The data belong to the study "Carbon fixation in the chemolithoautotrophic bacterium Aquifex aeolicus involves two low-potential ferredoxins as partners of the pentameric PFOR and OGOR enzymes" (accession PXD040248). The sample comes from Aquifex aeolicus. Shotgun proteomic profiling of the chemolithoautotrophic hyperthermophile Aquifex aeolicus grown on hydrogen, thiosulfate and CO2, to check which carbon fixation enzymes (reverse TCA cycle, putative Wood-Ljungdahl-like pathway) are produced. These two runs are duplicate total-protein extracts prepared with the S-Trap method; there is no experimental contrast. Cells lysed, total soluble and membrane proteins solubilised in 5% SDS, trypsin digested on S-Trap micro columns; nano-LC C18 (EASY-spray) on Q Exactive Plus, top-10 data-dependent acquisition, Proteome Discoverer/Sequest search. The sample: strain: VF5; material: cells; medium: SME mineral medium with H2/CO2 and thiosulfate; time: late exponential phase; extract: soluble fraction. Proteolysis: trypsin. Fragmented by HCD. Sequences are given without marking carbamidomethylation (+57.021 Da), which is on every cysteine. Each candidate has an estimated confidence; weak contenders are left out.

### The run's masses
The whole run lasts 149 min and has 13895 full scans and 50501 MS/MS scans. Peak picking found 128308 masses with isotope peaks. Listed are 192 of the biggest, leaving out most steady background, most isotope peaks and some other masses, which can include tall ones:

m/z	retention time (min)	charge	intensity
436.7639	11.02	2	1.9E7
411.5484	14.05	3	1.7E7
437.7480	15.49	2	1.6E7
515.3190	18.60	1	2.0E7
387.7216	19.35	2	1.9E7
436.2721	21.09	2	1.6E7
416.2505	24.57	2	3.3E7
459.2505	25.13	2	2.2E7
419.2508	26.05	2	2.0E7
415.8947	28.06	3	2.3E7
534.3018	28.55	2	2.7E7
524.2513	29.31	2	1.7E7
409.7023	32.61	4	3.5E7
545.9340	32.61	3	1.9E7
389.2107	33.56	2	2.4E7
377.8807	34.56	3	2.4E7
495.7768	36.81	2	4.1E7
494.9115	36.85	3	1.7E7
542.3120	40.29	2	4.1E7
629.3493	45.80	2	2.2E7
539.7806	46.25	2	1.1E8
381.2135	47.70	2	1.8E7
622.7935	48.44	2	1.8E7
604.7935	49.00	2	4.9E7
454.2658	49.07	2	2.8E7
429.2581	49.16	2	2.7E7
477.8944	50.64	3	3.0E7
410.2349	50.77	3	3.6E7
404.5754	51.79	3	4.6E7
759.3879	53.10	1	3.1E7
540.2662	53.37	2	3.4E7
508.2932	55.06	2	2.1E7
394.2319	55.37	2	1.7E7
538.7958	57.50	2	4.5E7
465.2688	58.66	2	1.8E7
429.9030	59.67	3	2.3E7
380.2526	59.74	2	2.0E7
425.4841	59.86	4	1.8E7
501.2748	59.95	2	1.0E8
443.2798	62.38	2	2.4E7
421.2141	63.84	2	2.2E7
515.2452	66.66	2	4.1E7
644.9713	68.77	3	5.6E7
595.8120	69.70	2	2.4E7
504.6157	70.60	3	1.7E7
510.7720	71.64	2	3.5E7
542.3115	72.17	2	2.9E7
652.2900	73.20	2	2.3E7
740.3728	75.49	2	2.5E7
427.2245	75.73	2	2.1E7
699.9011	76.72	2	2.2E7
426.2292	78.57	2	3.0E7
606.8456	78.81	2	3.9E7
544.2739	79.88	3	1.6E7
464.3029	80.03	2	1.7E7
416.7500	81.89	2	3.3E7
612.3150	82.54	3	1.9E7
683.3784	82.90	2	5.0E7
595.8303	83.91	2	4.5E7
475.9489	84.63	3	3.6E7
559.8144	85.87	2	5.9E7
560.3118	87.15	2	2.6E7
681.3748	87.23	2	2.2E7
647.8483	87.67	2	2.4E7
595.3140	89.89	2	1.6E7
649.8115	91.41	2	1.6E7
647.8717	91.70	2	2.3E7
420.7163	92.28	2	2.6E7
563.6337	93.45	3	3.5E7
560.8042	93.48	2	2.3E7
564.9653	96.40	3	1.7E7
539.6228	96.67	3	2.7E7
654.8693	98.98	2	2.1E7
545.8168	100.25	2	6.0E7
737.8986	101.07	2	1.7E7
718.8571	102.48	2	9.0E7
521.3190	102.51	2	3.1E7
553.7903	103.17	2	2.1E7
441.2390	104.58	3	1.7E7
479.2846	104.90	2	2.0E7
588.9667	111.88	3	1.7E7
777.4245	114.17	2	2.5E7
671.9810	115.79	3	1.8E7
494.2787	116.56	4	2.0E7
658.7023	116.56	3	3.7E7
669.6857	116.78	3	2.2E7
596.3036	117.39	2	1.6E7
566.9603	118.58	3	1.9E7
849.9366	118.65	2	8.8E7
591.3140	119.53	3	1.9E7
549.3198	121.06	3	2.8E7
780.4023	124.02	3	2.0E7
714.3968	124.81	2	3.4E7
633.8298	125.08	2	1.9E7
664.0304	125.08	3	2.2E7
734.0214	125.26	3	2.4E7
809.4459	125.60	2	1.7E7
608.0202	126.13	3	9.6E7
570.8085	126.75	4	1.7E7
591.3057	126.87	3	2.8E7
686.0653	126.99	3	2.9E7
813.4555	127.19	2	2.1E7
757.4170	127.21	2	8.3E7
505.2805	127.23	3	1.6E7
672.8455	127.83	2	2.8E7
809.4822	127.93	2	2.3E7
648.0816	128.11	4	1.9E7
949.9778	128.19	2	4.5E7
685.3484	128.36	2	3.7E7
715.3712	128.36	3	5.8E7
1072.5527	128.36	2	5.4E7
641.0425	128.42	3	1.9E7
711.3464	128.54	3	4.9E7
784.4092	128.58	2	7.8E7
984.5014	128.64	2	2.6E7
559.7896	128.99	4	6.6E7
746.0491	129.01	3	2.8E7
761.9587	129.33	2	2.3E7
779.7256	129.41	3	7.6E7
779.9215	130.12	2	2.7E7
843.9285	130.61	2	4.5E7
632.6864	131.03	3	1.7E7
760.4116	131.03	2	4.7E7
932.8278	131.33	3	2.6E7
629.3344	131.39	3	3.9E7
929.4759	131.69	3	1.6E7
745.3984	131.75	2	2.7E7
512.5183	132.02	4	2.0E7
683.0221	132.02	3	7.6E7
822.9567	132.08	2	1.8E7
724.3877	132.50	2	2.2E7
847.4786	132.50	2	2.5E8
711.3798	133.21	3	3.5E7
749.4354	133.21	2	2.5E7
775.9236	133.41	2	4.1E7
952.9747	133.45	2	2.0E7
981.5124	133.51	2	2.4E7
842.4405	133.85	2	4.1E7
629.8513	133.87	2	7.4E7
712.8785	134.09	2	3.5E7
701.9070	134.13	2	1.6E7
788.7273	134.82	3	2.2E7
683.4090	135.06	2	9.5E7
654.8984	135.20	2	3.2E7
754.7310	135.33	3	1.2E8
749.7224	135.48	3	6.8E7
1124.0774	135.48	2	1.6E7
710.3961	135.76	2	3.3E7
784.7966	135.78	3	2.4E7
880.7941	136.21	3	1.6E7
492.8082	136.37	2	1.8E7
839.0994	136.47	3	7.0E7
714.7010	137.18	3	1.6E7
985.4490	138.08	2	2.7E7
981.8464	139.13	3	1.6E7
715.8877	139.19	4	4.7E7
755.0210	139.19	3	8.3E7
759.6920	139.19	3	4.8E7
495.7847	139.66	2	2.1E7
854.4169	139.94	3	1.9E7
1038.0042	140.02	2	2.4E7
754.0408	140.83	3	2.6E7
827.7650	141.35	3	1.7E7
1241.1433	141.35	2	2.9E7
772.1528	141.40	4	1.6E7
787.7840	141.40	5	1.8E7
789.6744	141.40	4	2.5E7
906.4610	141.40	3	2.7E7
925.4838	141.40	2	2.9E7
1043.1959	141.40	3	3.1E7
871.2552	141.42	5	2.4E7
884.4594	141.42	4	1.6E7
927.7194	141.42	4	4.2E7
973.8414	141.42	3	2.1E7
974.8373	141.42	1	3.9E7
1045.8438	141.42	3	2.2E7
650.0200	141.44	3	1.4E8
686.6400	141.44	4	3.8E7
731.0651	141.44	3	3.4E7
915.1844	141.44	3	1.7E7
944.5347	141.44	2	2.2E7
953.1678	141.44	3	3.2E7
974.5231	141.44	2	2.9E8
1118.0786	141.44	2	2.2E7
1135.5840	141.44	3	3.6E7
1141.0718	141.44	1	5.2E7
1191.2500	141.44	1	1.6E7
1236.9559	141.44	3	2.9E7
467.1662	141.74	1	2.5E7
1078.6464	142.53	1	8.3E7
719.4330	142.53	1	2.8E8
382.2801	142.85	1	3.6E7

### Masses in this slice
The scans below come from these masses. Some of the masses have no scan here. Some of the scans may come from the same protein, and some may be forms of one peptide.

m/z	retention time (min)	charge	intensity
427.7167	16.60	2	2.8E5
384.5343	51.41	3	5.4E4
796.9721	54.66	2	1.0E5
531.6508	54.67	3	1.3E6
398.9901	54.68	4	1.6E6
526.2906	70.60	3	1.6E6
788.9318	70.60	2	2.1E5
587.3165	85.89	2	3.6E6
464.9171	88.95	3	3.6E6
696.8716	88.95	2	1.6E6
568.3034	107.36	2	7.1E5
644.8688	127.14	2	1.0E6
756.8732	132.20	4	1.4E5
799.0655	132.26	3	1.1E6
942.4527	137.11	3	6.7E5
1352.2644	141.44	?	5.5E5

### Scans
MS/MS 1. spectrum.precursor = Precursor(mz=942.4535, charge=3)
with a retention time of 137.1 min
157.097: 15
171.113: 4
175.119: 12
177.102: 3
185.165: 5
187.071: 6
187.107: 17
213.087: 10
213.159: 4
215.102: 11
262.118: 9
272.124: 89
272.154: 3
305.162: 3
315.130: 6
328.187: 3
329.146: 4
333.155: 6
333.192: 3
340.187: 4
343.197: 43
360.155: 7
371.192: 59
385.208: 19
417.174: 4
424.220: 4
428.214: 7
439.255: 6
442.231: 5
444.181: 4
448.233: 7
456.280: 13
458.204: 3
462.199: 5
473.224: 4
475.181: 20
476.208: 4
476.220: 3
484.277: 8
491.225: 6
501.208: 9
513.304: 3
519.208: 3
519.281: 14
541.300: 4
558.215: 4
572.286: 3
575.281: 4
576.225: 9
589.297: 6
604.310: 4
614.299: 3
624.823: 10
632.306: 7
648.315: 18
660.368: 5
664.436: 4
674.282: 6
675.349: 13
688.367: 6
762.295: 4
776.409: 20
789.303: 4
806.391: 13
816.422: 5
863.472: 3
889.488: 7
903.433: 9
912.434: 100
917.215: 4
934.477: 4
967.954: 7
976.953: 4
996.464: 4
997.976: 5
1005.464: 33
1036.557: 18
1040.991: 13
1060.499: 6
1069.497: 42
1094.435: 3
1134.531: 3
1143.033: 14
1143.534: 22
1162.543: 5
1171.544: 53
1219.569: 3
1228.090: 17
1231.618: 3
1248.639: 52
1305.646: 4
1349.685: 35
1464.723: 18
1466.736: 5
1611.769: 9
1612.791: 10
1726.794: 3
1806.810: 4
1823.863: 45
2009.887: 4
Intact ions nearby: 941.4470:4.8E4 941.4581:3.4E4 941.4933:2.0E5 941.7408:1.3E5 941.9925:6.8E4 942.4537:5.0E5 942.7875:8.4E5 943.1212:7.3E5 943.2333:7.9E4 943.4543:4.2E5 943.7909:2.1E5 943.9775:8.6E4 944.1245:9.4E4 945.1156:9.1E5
Fragment annotation: y1 = 175.119; y3 = 448.233; y5 = 648.315; y6 = 776.409; y7 = 889.488; y8 = 1036.557; y10 = 1248.639; y10 2+ = 624.823; y11 = 1349.685; y11 2+ = 675.349; y12 = 1464.723; y13 = 1611.769; y13 2+ = 806.391; y14 = 1726.794; y15 = 1823.863; y15 2+ = 912.434; y16 2+ = 976.953; y17 2+ = 1005.464; y18 2+ = 1040.991; y19 2+ = 1069.497; y20 2+ = 1143.033; y21 2+ = 1171.544; y22 2+ = 1228.090; b2 = 157.097; b3 = 272.124; b4 = 371.192; b5 = 484.277; b6 = 541.300; b7 = 688.367; b9 = 816.422; y10-NH3 = 1231.618; y15-NH3 = 1806.810; y15-H2O 2+ = 903.433; y16-H2O 2+ = 967.954; y17-H2O 2+ = 996.464; y19-H2O 2+ = 1060.499; y20-NH3 2+ = 1134.531; y21-H2O 2+ = 1162.543; y22-NH3 2+ = 1219.569; a4 = 343.197; a5 = 456.280; a6 = 513.304; a7 = 660.368; internal-IG = 171.113; internal-VI-CO = 185.165; internal-GE = 187.071; internal-VD-CO = 187.107; internal-PD = 213.087; internal-VI = 213.159; internal-VD = 215.102; internal-GFG = 262.118; internal-GAGE = 315.130; internal-DVI = 328.187; internal-GFGA = 333.155; internal-PDF = 360.155; internal-DVIG = 385.208; internal-PDFD = 475.181; internal-PDFDT = 576.225; y20 2+ iso1 = 1143.534
Putative peptide: GVDVIGFGAGEPDFDTPDFIKEACIR (prob. 99%)
Source protein: Probable aspartate/prephenate aminotransferase (aspC, O67781)

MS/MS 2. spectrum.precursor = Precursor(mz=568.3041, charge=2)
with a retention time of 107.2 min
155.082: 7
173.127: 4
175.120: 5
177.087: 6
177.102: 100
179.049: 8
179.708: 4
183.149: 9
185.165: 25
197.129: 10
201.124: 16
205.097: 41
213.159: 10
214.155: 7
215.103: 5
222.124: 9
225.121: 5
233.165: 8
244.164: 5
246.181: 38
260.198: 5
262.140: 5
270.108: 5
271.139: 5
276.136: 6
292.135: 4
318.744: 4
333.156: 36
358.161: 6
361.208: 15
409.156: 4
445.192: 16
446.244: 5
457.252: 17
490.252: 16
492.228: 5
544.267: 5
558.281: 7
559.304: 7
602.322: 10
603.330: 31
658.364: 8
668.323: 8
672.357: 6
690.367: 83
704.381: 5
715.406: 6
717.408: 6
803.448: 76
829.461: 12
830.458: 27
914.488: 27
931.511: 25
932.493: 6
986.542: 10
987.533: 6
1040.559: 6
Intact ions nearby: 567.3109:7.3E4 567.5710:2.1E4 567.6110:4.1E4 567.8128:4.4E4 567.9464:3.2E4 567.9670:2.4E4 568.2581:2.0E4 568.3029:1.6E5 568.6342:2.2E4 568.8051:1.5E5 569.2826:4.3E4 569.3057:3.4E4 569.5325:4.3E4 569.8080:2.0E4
Fragment annotation: y2 = 246.181; y3 = 361.208; y4 = 490.252; y5 = 603.330; y6 = 690.367; y7 = 803.448; y8 = 931.511; b2 = 205.097; b3 = 333.156; b4 = 446.244; y6-H2O = 672.357; y8-NH3 = 914.488; y8-H2O 2+ = 457.252; a2 = 177.102; p-H2O 2+ = 559.304; internal-LS-CO = 173.127; internal-LS = 201.124; internal-DV = 215.103; internal-FQ = 276.136; internal-LED = 358.161; internal-SLED = 445.192
Putative peptide: GFQLSLEDVK (prob. 99%)
Source protein: Probable aspartate/prephenate aminotransferase (aspC, O67781)

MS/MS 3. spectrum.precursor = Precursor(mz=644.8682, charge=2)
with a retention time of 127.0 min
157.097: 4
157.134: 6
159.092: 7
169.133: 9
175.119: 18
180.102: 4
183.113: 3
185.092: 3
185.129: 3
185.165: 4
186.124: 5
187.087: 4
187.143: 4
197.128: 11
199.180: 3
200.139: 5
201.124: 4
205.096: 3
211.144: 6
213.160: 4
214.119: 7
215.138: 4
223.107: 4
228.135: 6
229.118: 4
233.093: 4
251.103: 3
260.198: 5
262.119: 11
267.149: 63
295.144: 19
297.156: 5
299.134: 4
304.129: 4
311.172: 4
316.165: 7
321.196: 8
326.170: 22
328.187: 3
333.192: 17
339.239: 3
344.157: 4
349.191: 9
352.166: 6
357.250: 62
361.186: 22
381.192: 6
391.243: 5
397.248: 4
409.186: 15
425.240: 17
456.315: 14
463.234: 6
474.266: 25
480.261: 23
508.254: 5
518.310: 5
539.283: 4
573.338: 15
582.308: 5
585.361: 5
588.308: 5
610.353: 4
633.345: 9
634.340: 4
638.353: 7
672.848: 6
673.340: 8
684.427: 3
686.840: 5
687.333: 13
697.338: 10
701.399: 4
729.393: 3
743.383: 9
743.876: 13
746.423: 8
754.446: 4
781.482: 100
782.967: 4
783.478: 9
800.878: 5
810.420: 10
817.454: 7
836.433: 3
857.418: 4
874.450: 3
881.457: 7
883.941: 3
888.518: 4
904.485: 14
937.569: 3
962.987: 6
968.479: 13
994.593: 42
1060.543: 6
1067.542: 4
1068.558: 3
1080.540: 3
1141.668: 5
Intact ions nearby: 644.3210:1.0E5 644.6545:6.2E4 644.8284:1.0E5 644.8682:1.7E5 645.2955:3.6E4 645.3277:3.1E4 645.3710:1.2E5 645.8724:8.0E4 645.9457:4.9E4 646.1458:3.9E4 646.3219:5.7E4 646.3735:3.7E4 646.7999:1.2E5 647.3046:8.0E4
Fragment annotation: y2 = 260.198; y3 = 357.250; y4 = 456.315; y5 = 585.361; y6 = 684.427; y7 = 781.482; y7 2+ = 391.243; y9 = 937.569; y10 = 994.593; y11 = 1141.668; b2 = 295.144; b3 = 352.166; b4 = 409.186; b5 = 508.254; y3-H2O = 339.239; a2 = 267.149; a4 = 381.192; a5 = 480.261; internal-GGV = 214.119; internal-FGG = 262.119; internal-GGVP = 311.172; internal-PVE = 326.170; internal-VEV = 328.187; internal-FGGV = 361.186; internal-VPVE = 425.240
Putative peptide: FFGGVPVEVPLK (prob. 99%)
Source protein: Probable aspartate/prephenate aminotransferase (aspC, O67781)

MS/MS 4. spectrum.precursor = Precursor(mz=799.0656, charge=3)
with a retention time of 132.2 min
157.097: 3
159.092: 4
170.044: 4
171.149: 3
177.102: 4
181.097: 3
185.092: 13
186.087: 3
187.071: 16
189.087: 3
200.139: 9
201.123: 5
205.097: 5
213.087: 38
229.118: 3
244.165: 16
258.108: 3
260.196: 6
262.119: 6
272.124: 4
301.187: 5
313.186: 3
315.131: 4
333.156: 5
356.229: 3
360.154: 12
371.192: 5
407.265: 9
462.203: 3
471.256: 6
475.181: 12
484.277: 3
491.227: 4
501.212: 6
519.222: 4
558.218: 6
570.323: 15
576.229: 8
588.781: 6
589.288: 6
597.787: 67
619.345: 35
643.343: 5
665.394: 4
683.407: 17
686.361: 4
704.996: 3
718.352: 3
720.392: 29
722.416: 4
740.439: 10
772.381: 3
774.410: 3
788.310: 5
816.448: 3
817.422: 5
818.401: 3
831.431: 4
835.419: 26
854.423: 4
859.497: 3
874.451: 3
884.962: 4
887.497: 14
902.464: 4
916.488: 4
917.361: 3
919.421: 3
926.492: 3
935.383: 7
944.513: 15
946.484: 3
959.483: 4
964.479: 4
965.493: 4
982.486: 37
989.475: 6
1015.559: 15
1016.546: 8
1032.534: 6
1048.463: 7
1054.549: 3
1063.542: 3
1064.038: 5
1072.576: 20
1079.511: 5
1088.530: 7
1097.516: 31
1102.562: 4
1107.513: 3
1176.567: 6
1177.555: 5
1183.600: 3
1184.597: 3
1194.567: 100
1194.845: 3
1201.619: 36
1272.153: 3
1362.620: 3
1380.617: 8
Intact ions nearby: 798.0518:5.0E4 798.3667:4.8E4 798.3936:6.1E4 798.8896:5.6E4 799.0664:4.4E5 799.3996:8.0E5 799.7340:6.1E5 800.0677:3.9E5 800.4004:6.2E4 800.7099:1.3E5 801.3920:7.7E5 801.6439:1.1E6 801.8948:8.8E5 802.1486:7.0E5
Fragment annotation: y2 = 260.196; y3 = 407.265; y5 = 619.345; y6 = 720.392; y7 = 835.419; y8 = 982.486; y9 = 1097.516; y10 = 1194.567; y10 2+ = 597.787; b2 = 200.139; b4 = 356.229; b5 = 471.256; b6 = 570.323; b7 = 683.407; b9 = 887.497; b10 = 944.513; b11 = 1015.559; b12 = 1072.576; b13 = 1201.619; y8-H2O = 964.479; y9-H2O = 1079.511; y10-H2O 2+ = 588.781; y12-H2O = 1362.620; b7-H2O = 665.394; b8-H2O = 722.416; b13-H2O = 1183.600; b13-NH3 = 1184.597; b16-NH3 2+ = 772.381; a9 = 859.497; internal-GV = 157.097; internal-GF-CO = 177.102; internal-PD-CO = 185.092; internal-GAG = 186.087; internal-GE = 187.071; internal-GF = 205.097; internal-PD = 213.087; internal-AGE = 258.108; internal-GFG = 262.119; internal-GVD = 272.124; internal-GAGE = 315.131; internal-GFGA = 333.156; internal-PDF = 360.154; internal-GVDV = 371.192; internal-PDFD = 475.181; internal-PDFDT = 576.229; y10-H2O 2+ iso1 = 589.288
Putative peptide: AKGVDVIGFGAGEPDFDTPDFIK (prob. 99%)
Source protein: Probable aspartate/prephenate aminotransferase (aspC, O67781)

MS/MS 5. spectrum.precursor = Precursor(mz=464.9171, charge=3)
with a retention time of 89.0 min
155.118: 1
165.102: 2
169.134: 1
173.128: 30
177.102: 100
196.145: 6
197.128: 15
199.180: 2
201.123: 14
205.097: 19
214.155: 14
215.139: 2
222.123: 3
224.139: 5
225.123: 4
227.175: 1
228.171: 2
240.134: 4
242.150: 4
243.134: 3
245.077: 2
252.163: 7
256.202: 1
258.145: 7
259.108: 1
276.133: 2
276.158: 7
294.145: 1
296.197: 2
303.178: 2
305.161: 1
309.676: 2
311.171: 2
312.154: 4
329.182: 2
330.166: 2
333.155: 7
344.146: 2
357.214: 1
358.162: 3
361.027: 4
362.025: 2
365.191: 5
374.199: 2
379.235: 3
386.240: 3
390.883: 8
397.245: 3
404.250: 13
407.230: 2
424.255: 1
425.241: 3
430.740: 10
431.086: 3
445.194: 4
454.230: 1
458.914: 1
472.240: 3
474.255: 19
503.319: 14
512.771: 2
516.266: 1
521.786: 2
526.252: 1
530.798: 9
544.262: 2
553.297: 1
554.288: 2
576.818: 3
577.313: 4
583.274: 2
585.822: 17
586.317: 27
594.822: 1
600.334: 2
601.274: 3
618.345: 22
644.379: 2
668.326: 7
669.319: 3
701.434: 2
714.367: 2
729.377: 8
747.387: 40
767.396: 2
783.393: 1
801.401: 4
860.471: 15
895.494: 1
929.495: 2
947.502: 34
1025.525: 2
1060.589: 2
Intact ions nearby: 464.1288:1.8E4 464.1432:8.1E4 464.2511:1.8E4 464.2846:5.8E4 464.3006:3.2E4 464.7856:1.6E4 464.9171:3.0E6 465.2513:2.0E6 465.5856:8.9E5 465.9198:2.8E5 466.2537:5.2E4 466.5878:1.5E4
Against scan 2, the neutral mass is about 257.14 Da heavier. Shared peaks include that scan's b2 and b3. Shifted by that mass: scan 2's y2 to 503.319 (y4 here), y3 to 618.345 (y5 here), y4 to 747.387 (y6 here), y5 to 860.471 (y7 here), y6 to 947.502 (y8 here).
Fragment annotation: y2 = 276.158; y3 = 404.250; y4 = 503.319; y4 2+ = 252.163; y5 = 618.345; y5 2+ = 309.676; y6 = 747.387; y6 2+ = 374.199; y7 = 860.471; y7 2+ = 430.740; y8 = 947.502; y8 2+ = 474.255; y9 = 1060.589; y9 2+ = 530.798; y10 2+ = 594.822; b2 = 205.097; b3 = 333.155; y2-H2O = 258.145; y3-H2O = 386.240; y5-H2O = 600.334; y6-H2O = 729.377; y6-H2O 2+ = 365.191; y8-H2O = 929.495; y10-H2O 2+ = 585.822; y10-NH3 2+ = 586.317; a2 = 177.102; a3 = 305.161; p-H2O 3+ = 458.914; internal-LS-CO = 173.128; internal-LS = 201.123; internal-QL-CO = 214.155; internal-LE-CO = 215.139; internal-LE-H2O = 225.123; internal-VK = 228.171; internal-QL = 242.150; internal-LE = 243.134; internal-ED = 245.077; internal-FQ = 276.133; internal-QLS-H2O = 311.171; internal-SLE-H2O = 312.154; internal-QLS = 329.182; internal-SLE = 330.166; internal-EDV = 344.146; internal-VKE = 357.214; internal-LED = 358.162; internal-SLED = 445.194; internal-EDVK = 472.240
Putative peptide: GFQLSLEDVKEK (prob. 99%)
Source protein: Probable aspartate/prephenate aminotransferase (aspC, O67781)

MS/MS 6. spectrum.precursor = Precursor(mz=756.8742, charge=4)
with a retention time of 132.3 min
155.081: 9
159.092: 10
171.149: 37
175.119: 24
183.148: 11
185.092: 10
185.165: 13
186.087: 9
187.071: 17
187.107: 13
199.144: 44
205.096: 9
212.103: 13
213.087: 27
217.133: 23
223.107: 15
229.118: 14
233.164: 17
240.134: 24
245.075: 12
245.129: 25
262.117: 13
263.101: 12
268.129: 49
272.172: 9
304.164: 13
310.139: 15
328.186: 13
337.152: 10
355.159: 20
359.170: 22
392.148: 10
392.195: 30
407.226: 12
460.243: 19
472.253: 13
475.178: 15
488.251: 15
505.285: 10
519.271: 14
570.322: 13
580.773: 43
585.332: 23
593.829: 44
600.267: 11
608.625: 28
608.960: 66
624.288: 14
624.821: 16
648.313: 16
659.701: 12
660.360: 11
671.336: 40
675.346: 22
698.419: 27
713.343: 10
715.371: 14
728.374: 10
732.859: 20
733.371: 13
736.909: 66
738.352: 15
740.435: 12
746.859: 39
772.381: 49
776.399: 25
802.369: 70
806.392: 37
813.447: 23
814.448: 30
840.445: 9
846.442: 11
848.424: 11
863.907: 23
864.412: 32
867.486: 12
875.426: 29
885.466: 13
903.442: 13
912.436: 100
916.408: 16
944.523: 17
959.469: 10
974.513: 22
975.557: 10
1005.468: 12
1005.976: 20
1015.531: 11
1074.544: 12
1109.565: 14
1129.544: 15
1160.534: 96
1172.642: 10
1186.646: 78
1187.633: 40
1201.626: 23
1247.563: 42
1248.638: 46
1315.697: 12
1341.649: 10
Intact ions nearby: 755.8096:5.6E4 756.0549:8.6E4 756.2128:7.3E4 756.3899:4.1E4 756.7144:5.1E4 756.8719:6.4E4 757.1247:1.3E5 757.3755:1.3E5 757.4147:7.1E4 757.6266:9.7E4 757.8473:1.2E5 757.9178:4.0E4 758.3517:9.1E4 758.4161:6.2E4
Compared with scan 1, this peptide measures about 199.13 Da heavier. The peaks in common include scan 1's y5, y6, y10, y10 2+, y11 2+, y13 2+, y15 2+ and y17 2+. Moved by the same mass: that scan's b4 to 570.322 (b6 here), b6 to 740.435 (b8 here).
Fragment annotation: y1 = 175.119; y4 = 519.271; y5 = 648.313; y6 = 776.399; y10 = 1248.638; y10 2+ = 624.821; y11 2+ = 675.346; y12 2+ = 732.859; y13 2+ = 806.392; y14 2+ = 863.907; y15 2+ = 912.436; y15 3+ = 608.625; y17 2+ = 1005.468; y19 3+ = 713.343; b6 = 570.322; b8 = 740.435; b10 = 944.523; b13 = 1201.626; y15-H2O 2+ = 903.442; b3-NH3 = 240.134; b16-NH3 2+ = 772.381; internal-GAG = 186.087; internal-GFG = 262.117; internal-DVI = 328.186; internal-AGEP = 355.159; internal-PDFD = 475.178; y14 2+ iso1 = 864.412; y17 2+ iso1 = 1005.976
Putative peptide: AKGVDVIGFGAGEPDFDTPDFIKEACIR (prob. 99%)
Source protein: Probable aspartate/prephenate aminotransferase (aspC, O67781)

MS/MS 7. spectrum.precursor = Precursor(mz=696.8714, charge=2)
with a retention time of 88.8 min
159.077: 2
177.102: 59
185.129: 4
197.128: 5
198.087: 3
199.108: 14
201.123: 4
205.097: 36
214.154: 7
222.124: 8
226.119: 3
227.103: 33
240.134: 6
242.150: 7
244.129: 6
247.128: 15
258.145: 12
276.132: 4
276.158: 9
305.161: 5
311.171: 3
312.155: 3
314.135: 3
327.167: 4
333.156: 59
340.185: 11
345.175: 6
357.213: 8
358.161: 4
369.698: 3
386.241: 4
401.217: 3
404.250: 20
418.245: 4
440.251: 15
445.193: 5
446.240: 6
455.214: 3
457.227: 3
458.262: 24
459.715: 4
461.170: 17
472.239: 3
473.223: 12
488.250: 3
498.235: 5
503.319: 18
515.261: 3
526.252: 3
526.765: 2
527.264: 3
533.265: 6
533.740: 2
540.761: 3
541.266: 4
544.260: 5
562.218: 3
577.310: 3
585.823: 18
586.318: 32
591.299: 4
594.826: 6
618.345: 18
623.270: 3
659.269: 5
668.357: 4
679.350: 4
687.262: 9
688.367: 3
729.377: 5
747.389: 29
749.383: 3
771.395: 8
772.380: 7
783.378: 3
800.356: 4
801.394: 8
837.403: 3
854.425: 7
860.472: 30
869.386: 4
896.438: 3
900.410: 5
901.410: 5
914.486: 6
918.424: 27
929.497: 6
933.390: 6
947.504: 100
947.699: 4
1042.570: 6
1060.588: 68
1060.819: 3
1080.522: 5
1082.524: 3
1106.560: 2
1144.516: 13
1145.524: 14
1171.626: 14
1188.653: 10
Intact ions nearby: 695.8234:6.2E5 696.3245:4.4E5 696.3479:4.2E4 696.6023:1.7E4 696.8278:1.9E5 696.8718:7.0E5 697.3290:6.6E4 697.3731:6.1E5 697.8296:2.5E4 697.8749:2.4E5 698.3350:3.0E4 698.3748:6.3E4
Same neutral mass as scan 5, at another charge and at about the same time. Shared peaks include scan 5's y3, y4, y5, y6, y7, y8, y9 and y10 2+.
Fragment annotation: y2 = 276.158; y3 = 404.250; y4 = 503.319; y5 = 618.345; y6 = 747.389; y7 = 860.472; y8 = 947.504; y9 = 1060.588; y10 = 1188.653; y10 2+ = 594.826; y11 2+ = 668.357; b2 = 205.097; b3 = 333.156; b4 = 446.240; y2-H2O = 258.145; y3-H2O = 386.241; y6-H2O = 729.377; y8-H2O = 929.497; y9-H2O = 1042.570; y10-NH3 = 1171.626; y10-H2O 2+ = 585.823; y10-NH3 2+ = 586.318; b5-H2O = 515.261; a2 = 177.102; a3 = 305.161; a4 = 418.245; internal-LS = 201.123; internal-QL-CO = 214.154; internal-QL = 242.150; internal-FQ = 276.132; internal-LED = 358.161; internal-SLED = 445.193; internal-LEDV = 457.227; internal-EDVK = 472.239
Putative peptide: GFQLSLEDVKEK (prob. 99%)
Source protein: Probable aspartate/prephenate aminotransferase (aspC, O67781)
Another precursor seems to contribute: KDITPTDM[+15.9949]PELD/2 at m/z 695.82, with b2 = 244.129; y2 = 247.128; b3 = 357.213; b4 = 458.262; y4 = 473.223; b8 = 918.424; y8 = 933.390; b10 = 1144.516

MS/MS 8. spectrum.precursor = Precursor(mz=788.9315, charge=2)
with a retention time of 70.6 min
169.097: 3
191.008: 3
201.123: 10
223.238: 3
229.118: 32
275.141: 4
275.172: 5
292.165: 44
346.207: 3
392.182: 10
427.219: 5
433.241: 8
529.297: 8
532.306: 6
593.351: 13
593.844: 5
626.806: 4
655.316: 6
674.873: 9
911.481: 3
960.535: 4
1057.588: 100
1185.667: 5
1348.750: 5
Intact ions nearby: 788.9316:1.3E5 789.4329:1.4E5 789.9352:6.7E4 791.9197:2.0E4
Fragment annotation: y3 = 275.172; y4 = 346.207; y5 = 433.241; y6 = 532.306; y10 = 960.535; y11 = 1057.588; y11 2+ = 529.297; y12 2+ = 593.351; y13 = 1348.750; y13 2+ = 674.873; b2 = 229.118; b3 = 392.182; a2 = 201.123; internal-YK = 292.165; internal-PSEI = 427.219
Putative peptide: VEYKPSEIVVSAGAK (prob. 99%)
Source protein: Probable aspartate/prephenate aminotransferase (aspC, O67781)

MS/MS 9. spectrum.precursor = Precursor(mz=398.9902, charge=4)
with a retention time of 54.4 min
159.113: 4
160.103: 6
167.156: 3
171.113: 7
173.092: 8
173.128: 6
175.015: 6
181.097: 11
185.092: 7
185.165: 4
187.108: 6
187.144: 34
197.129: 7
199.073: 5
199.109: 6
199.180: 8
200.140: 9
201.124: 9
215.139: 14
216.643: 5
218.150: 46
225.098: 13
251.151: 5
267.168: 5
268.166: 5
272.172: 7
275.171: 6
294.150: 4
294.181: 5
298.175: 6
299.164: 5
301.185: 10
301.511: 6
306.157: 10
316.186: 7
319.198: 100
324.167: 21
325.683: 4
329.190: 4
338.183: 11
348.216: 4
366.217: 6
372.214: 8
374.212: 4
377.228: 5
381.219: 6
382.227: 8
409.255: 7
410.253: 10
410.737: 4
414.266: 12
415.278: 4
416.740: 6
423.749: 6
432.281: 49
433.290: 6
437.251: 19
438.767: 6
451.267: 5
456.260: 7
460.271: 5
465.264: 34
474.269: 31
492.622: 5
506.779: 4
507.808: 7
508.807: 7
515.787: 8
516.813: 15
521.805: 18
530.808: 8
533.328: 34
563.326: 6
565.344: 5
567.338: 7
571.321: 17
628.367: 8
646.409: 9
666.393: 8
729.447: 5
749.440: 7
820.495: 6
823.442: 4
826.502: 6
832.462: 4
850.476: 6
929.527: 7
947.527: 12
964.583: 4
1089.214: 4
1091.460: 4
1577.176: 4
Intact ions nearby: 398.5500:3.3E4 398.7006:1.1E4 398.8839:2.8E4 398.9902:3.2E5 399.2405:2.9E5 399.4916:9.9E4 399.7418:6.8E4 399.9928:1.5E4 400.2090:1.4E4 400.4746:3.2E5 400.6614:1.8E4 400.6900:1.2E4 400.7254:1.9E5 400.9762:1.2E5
Fragment annotation: y2 = 218.150; y3 = 319.198; y3 2+ = 160.103; y4 = 432.281; y4 2+ = 216.643; y5 = 533.328; y5 2+ = 267.168; y6 = 646.409; b2 = 187.108; b3 = 324.167; b4 = 437.251; b5 = 565.344; b7 = 749.440; b8 2+ = 423.749; b9 = 947.527; b9 2+ = 474.269; b10 2+ = 530.808; y2-H2O = 200.140; y2-NH3 = 201.124; y3-H2O = 301.185; y4-H2O = 414.266; y7-H2O = 729.447; y8-H2O = 826.502; b3-H2O = 306.157; b7-H2O 2+ = 366.217; b9-H2O = 929.527; b9-H2O 2+ = 465.264; b10-H2O 2+ = 521.805; a2 = 159.113; a4 = 409.255; internal-PT-CO = 171.113; internal-TA = 173.092; internal-PT-H2O = 181.097; internal-PS = 185.092; internal-TL-CO = 187.144; internal-TL-H2O = 197.129; internal-PT = 199.109; internal-TL = 215.139; internal-SH = 225.098; internal-HL = 251.151; internal-TLT-H2O = 298.175; internal-TLT = 316.186; internal-SHL = 338.183
Putative peptide: VSHLKPSPTLTITAK (prob. 99%)
Source protein: Probable aspartate/prephenate aminotransferase (aspC, O67781)

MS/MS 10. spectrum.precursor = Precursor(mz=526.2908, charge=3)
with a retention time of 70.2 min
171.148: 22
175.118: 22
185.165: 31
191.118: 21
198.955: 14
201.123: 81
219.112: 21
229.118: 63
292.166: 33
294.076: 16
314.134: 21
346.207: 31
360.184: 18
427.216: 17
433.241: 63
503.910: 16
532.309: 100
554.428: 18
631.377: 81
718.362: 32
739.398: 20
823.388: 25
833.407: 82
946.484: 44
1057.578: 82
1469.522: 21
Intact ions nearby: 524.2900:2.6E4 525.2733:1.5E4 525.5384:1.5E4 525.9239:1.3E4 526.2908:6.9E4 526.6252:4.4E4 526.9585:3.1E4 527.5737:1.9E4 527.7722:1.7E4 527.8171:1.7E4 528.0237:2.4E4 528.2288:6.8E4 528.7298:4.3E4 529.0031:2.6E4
Same neutral mass as scan 8, at another charge and at about the same time. Recurring here: that scan's b2, y4, y5, y6 and y11.
Fragment annotation: y4 = 346.207; y5 = 433.241; y6 = 532.309; y7 = 631.377; y11 = 1057.578; y14 2+ = 739.398; b2 = 229.118; b7 = 833.407; b8 = 946.484; a2 = 201.123; internal-YK = 292.166; internal-PSE = 314.134; internal-PSEI = 427.216
Putative peptide: VEYKPSEIVVSAGAK (prob. 99%)
Source protein: Probable aspartate/prephenate aminotransferase (aspC, O67781)

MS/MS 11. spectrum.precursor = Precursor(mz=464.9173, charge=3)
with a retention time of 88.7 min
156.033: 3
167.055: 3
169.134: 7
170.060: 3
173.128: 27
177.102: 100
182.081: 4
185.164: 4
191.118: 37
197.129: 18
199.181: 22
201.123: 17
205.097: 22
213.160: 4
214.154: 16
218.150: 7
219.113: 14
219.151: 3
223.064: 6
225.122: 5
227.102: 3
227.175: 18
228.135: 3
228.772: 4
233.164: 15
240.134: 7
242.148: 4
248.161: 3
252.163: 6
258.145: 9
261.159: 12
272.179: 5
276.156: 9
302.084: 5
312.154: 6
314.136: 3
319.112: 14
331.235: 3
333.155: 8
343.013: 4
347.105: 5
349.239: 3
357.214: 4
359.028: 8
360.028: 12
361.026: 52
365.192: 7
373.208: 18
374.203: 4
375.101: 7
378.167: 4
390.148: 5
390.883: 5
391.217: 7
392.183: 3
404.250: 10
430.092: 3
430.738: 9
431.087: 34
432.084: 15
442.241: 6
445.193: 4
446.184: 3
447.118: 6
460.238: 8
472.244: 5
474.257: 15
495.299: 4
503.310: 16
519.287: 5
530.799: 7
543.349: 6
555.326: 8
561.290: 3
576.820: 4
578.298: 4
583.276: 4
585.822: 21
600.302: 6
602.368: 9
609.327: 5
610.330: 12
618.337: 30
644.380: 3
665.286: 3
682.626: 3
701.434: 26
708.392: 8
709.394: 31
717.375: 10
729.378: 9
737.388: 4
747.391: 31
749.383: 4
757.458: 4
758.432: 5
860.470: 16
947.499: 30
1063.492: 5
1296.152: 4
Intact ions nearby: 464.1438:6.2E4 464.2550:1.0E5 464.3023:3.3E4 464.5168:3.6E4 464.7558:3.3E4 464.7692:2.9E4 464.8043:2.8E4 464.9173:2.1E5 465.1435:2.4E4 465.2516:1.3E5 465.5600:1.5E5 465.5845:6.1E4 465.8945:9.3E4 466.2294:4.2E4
Same precursor as scan 5 and at about the same time. Shared peaks include that scan's y5, y6, y6 2+, y7, y7 2+, y8, y8 2+ and y9 2+.
Fragment annotation: y2 = 276.156; y3 = 404.250; y4 = 503.310; y4 2+ = 252.163; y5 = 618.337; y6 = 747.391; y6 2+ = 374.203; y7 = 860.470; y7 2+ = 430.738; y8 = 947.499; y8 2+ = 474.257; y9 2+ = 530.799; b2 = 205.097; b3 = 333.155; y2-H2O = 258.145; y6-H2O = 729.378; y6-H2O 2+ = 365.192; y10-H2O 2+ = 585.822; a2 = 177.102; internal-VKE = 357.214; internal-SLED = 445.193
Putative peptide: GFQLSLEDVKEK (prob. 99%)
Source protein: Probable aspartate/prephenate aminotransferase (aspC, O67781)

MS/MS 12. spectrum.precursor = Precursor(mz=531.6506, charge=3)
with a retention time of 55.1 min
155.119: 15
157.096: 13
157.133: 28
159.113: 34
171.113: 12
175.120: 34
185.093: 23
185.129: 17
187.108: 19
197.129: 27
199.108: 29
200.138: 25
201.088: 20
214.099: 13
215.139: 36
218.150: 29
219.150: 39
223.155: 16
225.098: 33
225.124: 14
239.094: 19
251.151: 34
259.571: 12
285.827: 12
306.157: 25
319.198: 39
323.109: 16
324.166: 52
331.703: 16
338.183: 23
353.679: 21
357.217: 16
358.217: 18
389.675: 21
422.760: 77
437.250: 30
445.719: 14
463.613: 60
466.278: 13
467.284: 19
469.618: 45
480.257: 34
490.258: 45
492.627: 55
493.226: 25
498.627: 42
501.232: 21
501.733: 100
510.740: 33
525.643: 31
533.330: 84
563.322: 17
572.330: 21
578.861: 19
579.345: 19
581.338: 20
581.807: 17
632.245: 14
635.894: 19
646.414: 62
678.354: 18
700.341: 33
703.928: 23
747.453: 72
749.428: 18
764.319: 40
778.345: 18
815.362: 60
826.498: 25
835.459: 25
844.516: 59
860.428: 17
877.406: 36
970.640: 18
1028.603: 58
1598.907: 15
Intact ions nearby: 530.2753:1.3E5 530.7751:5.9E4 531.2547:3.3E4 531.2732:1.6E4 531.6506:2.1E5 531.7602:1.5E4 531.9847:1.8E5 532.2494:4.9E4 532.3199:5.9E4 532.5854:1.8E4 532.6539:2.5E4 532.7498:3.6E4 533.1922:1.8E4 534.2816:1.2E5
Same neutral mass as scan 9, in a different charge state. Shared peaks include scan 9's b2, b3, b4, b7, y2, y3, y5 and y6.
Fragment annotation: y2 = 218.150; y3 = 319.198; y5 = 533.330; y6 = 646.414; y7 = 747.453; y8 = 844.516; y8 2+ = 422.760; y9 2+ = 466.278; y10 = 1028.603; y11 2+ = 578.861; y13 2+ = 703.928; y13 3+ = 469.618; y14 3+ = 498.627; b2 = 187.108; b3 = 324.166; b4 = 437.250; b6 2+ = 331.703; b7 = 749.428; b11 2+ = 581.338; y2-H2O = 200.138; y8-H2O = 826.498; b3-H2O = 306.157; b11-H2O 2+ = 572.330; a2 = 159.113; p-H2O 3+ = 525.643; internal-SHL = 338.183
Putative peptide: VSHLKPSPTLTITAK (prob. 99%)
Source protein: Probable aspartate/prephenate aminotransferase (aspC, O67781)

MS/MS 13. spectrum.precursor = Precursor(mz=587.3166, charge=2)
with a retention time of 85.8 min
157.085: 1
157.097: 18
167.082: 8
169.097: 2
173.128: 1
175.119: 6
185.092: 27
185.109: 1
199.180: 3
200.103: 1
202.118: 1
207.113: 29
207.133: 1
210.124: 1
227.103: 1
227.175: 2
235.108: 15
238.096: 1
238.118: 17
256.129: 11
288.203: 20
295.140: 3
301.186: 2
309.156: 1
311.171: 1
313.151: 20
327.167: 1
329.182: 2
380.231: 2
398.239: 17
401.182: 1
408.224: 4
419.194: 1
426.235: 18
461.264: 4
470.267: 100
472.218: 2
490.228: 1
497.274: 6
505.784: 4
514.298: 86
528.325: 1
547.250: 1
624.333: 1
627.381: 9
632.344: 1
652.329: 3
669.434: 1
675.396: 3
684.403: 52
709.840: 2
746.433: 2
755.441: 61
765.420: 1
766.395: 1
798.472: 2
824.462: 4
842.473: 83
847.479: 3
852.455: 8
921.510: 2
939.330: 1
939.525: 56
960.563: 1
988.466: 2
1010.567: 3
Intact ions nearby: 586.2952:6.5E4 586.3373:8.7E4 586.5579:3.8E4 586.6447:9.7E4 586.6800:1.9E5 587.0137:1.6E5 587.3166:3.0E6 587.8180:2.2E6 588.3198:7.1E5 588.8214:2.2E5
Fragment annotation: y1 = 175.119; y2 = 288.203; y4 = 514.298; y5 = 627.381; y6 = 684.403; y7 = 755.441; y8 = 842.473; y9 = 939.525; y9 2+ = 470.267; y10 = 1010.567; y10 2+ = 505.784; b2 = 235.108; b4 = 419.194; b5 = 490.228; b6 = 547.250; y4-NH3 = 497.274; y8-H2O = 824.462; y9-H2O = 921.510; y9-H2O 2+ = 461.264; b4-H2O = 401.182; b5-H2O = 472.218; a2 = 207.113; internal-PS-CO = 157.097; internal-PS-H2O = 167.082; internal-AP = 169.097; internal-PS = 185.092; internal-PE = 227.103; internal-APS-H2O = 238.118; internal-APS = 256.129; internal-PSAG = 313.151; internal-APSA = 327.167; internal-SAGI = 329.182; internal-PSAGI = 426.235
Putative peptide: YAPSAGIPELR (prob. 99%)
Source protein: Probable aspartate/prephenate aminotransferase (aspC, O67781)

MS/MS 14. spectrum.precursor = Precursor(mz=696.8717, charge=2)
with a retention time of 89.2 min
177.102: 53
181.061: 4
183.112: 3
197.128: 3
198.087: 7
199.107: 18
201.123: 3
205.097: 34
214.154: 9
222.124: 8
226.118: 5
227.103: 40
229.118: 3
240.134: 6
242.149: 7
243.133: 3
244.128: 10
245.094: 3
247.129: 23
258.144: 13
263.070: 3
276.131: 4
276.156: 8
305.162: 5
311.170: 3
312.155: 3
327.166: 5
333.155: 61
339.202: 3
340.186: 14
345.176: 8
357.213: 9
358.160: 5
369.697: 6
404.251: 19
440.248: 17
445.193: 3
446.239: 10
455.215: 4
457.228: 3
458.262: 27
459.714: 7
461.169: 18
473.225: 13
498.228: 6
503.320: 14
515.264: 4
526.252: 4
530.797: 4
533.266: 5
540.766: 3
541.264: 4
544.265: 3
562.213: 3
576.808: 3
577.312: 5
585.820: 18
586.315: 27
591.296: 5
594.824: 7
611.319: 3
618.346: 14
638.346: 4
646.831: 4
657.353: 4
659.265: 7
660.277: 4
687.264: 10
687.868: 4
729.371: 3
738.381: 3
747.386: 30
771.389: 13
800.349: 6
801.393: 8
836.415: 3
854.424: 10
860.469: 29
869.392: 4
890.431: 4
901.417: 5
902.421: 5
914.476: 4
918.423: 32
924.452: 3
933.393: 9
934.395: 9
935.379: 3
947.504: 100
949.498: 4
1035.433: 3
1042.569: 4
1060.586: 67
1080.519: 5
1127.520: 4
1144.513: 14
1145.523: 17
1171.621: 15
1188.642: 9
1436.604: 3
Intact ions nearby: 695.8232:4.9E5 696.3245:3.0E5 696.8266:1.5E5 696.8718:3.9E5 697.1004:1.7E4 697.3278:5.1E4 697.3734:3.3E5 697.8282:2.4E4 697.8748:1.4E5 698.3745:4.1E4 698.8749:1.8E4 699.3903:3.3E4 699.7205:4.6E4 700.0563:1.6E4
The same precursor as scan 7 and at about the same time. Shared peaks include that scan's y4, y5, y6, y7, y8, y9, y10 and y10 2+.
Fragment annotation: y2 = 276.156; y3 = 404.251; y4 = 503.320; y5 = 618.346; y6 = 747.386; y7 = 860.469; y8 = 947.504; y9 = 1060.586; y9 2+ = 530.797; y10 = 1188.642; y10 2+ = 594.824; b2 = 205.097; b3 = 333.155; b4 = 446.239; b5 = 533.266; b8 = 890.431; y2-H2O = 258.144; y6-H2O = 729.371; y9-H2O = 1042.569; y10-NH3 = 1171.621; y10-H2O 2+ = 585.820; y10-NH3 2+ = 586.315; b5-H2O = 515.264; a2 = 177.102; a3 = 305.162; p-H2O 2+ = 687.868; internal-LS-H2O = 183.112; internal-LS = 201.123; internal-QL-CO = 214.154; internal-QL = 242.149; internal-LE = 243.133; internal-LED = 358.160; internal-SLED = 445.193; internal-LEDV = 457.228
Putative peptide: GFQLSLEDVKEK (prob. 99%)
Source protein: Probable aspartate/prephenate aminotransferase (aspC, O67781)
Another precursor seems to contribute: KDITPTDM[+15.9949]PELD/2 at m/z 695.82, with b2 = 244.128; y2 = 247.129; b3 = 357.213; b4 = 458.262; y4 = 473.225; b7 = 771.389; b8 = 918.423; b10 = 1144.513

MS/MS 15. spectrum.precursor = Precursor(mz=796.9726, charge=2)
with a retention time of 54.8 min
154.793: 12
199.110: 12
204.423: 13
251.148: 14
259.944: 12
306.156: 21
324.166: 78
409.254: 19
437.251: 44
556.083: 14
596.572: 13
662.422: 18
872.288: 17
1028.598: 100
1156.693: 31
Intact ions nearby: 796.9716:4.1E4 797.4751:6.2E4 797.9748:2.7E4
The same neutral mass as scan 12, at another charge and at about the same time. The peaks in common include scan 12's b3, b4 and y10.
Fragment annotation: y10 = 1028.598; y11 = 1156.693; b3 = 324.166; b4 = 437.251; b3-H2O = 306.156; a4 = 409.254; internal-PT = 199.110; internal-HL = 251.148
Putative peptide: VSHLKPSPTLTITAK (prob. 60%)
Source protein: Probable aspartate/prephenate aminotransferase (aspC, O67781), if the peptide is right

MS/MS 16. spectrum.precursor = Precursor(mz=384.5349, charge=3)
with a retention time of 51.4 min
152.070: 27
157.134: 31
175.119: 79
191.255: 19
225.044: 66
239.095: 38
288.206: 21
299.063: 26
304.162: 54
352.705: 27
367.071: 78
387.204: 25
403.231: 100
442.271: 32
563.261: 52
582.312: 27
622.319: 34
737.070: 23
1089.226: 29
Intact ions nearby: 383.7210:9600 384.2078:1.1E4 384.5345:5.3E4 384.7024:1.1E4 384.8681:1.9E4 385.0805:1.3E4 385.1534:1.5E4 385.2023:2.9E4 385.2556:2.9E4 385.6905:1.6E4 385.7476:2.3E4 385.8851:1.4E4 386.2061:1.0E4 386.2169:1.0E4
Fragment annotation: y1 = 175.119; y2 = 304.162; y3 = 403.231; y4 = 563.261; b4 = 442.271
Putative peptide: KIAEFCVER (prob. 99%)
Source protein: Probable aspartate/prephenate aminotransferase (aspC, O67781)

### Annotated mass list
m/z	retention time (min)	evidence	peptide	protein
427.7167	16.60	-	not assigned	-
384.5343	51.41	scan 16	KIAEFCVER	aspC
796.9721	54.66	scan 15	VSHLKPSPTLTITAK (uncertain)	aspC, if the peptide is right
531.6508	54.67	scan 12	VSHLKPSPTLTITAK	aspC
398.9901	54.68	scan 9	VSHLKPSPTLTITAK	aspC
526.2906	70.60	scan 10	VEYKPSEIVVSAGAK	aspC
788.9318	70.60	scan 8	VEYKPSEIVVSAGAK	aspC
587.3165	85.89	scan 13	YAPSAGIPELR	aspC
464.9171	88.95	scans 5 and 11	GFQLSLEDVKEK	aspC
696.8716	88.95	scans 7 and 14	GFQLSLEDVKEK	aspC
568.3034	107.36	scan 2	GFQLSLEDVK	aspC
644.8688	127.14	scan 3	FFGGVPVEVPLK	aspC
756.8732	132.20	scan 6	AKGVDVIGFGAGEPDFDTPDFIKEACIR	aspC
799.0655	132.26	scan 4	AKGVDVIGFGAGEPDFDTPDFIK	aspC
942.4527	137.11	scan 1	GVDVIGFGAGEPDFDTPDFIKEACIR	aspC
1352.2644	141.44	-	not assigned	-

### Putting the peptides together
- Scans 1, 2, 3, 4, 5, 6, 7, 8, 9, 10, 11, 12, 13, 14 and 16: 10 peptides of Probable aspartate/prephenate aminotransferase (aspC, O67781). These scans cover residues 9-23, 29-56, 65-75, 88-102, 135-146, 150-161 and 189-197 of its 394 residues. Scan 15 may belong here too.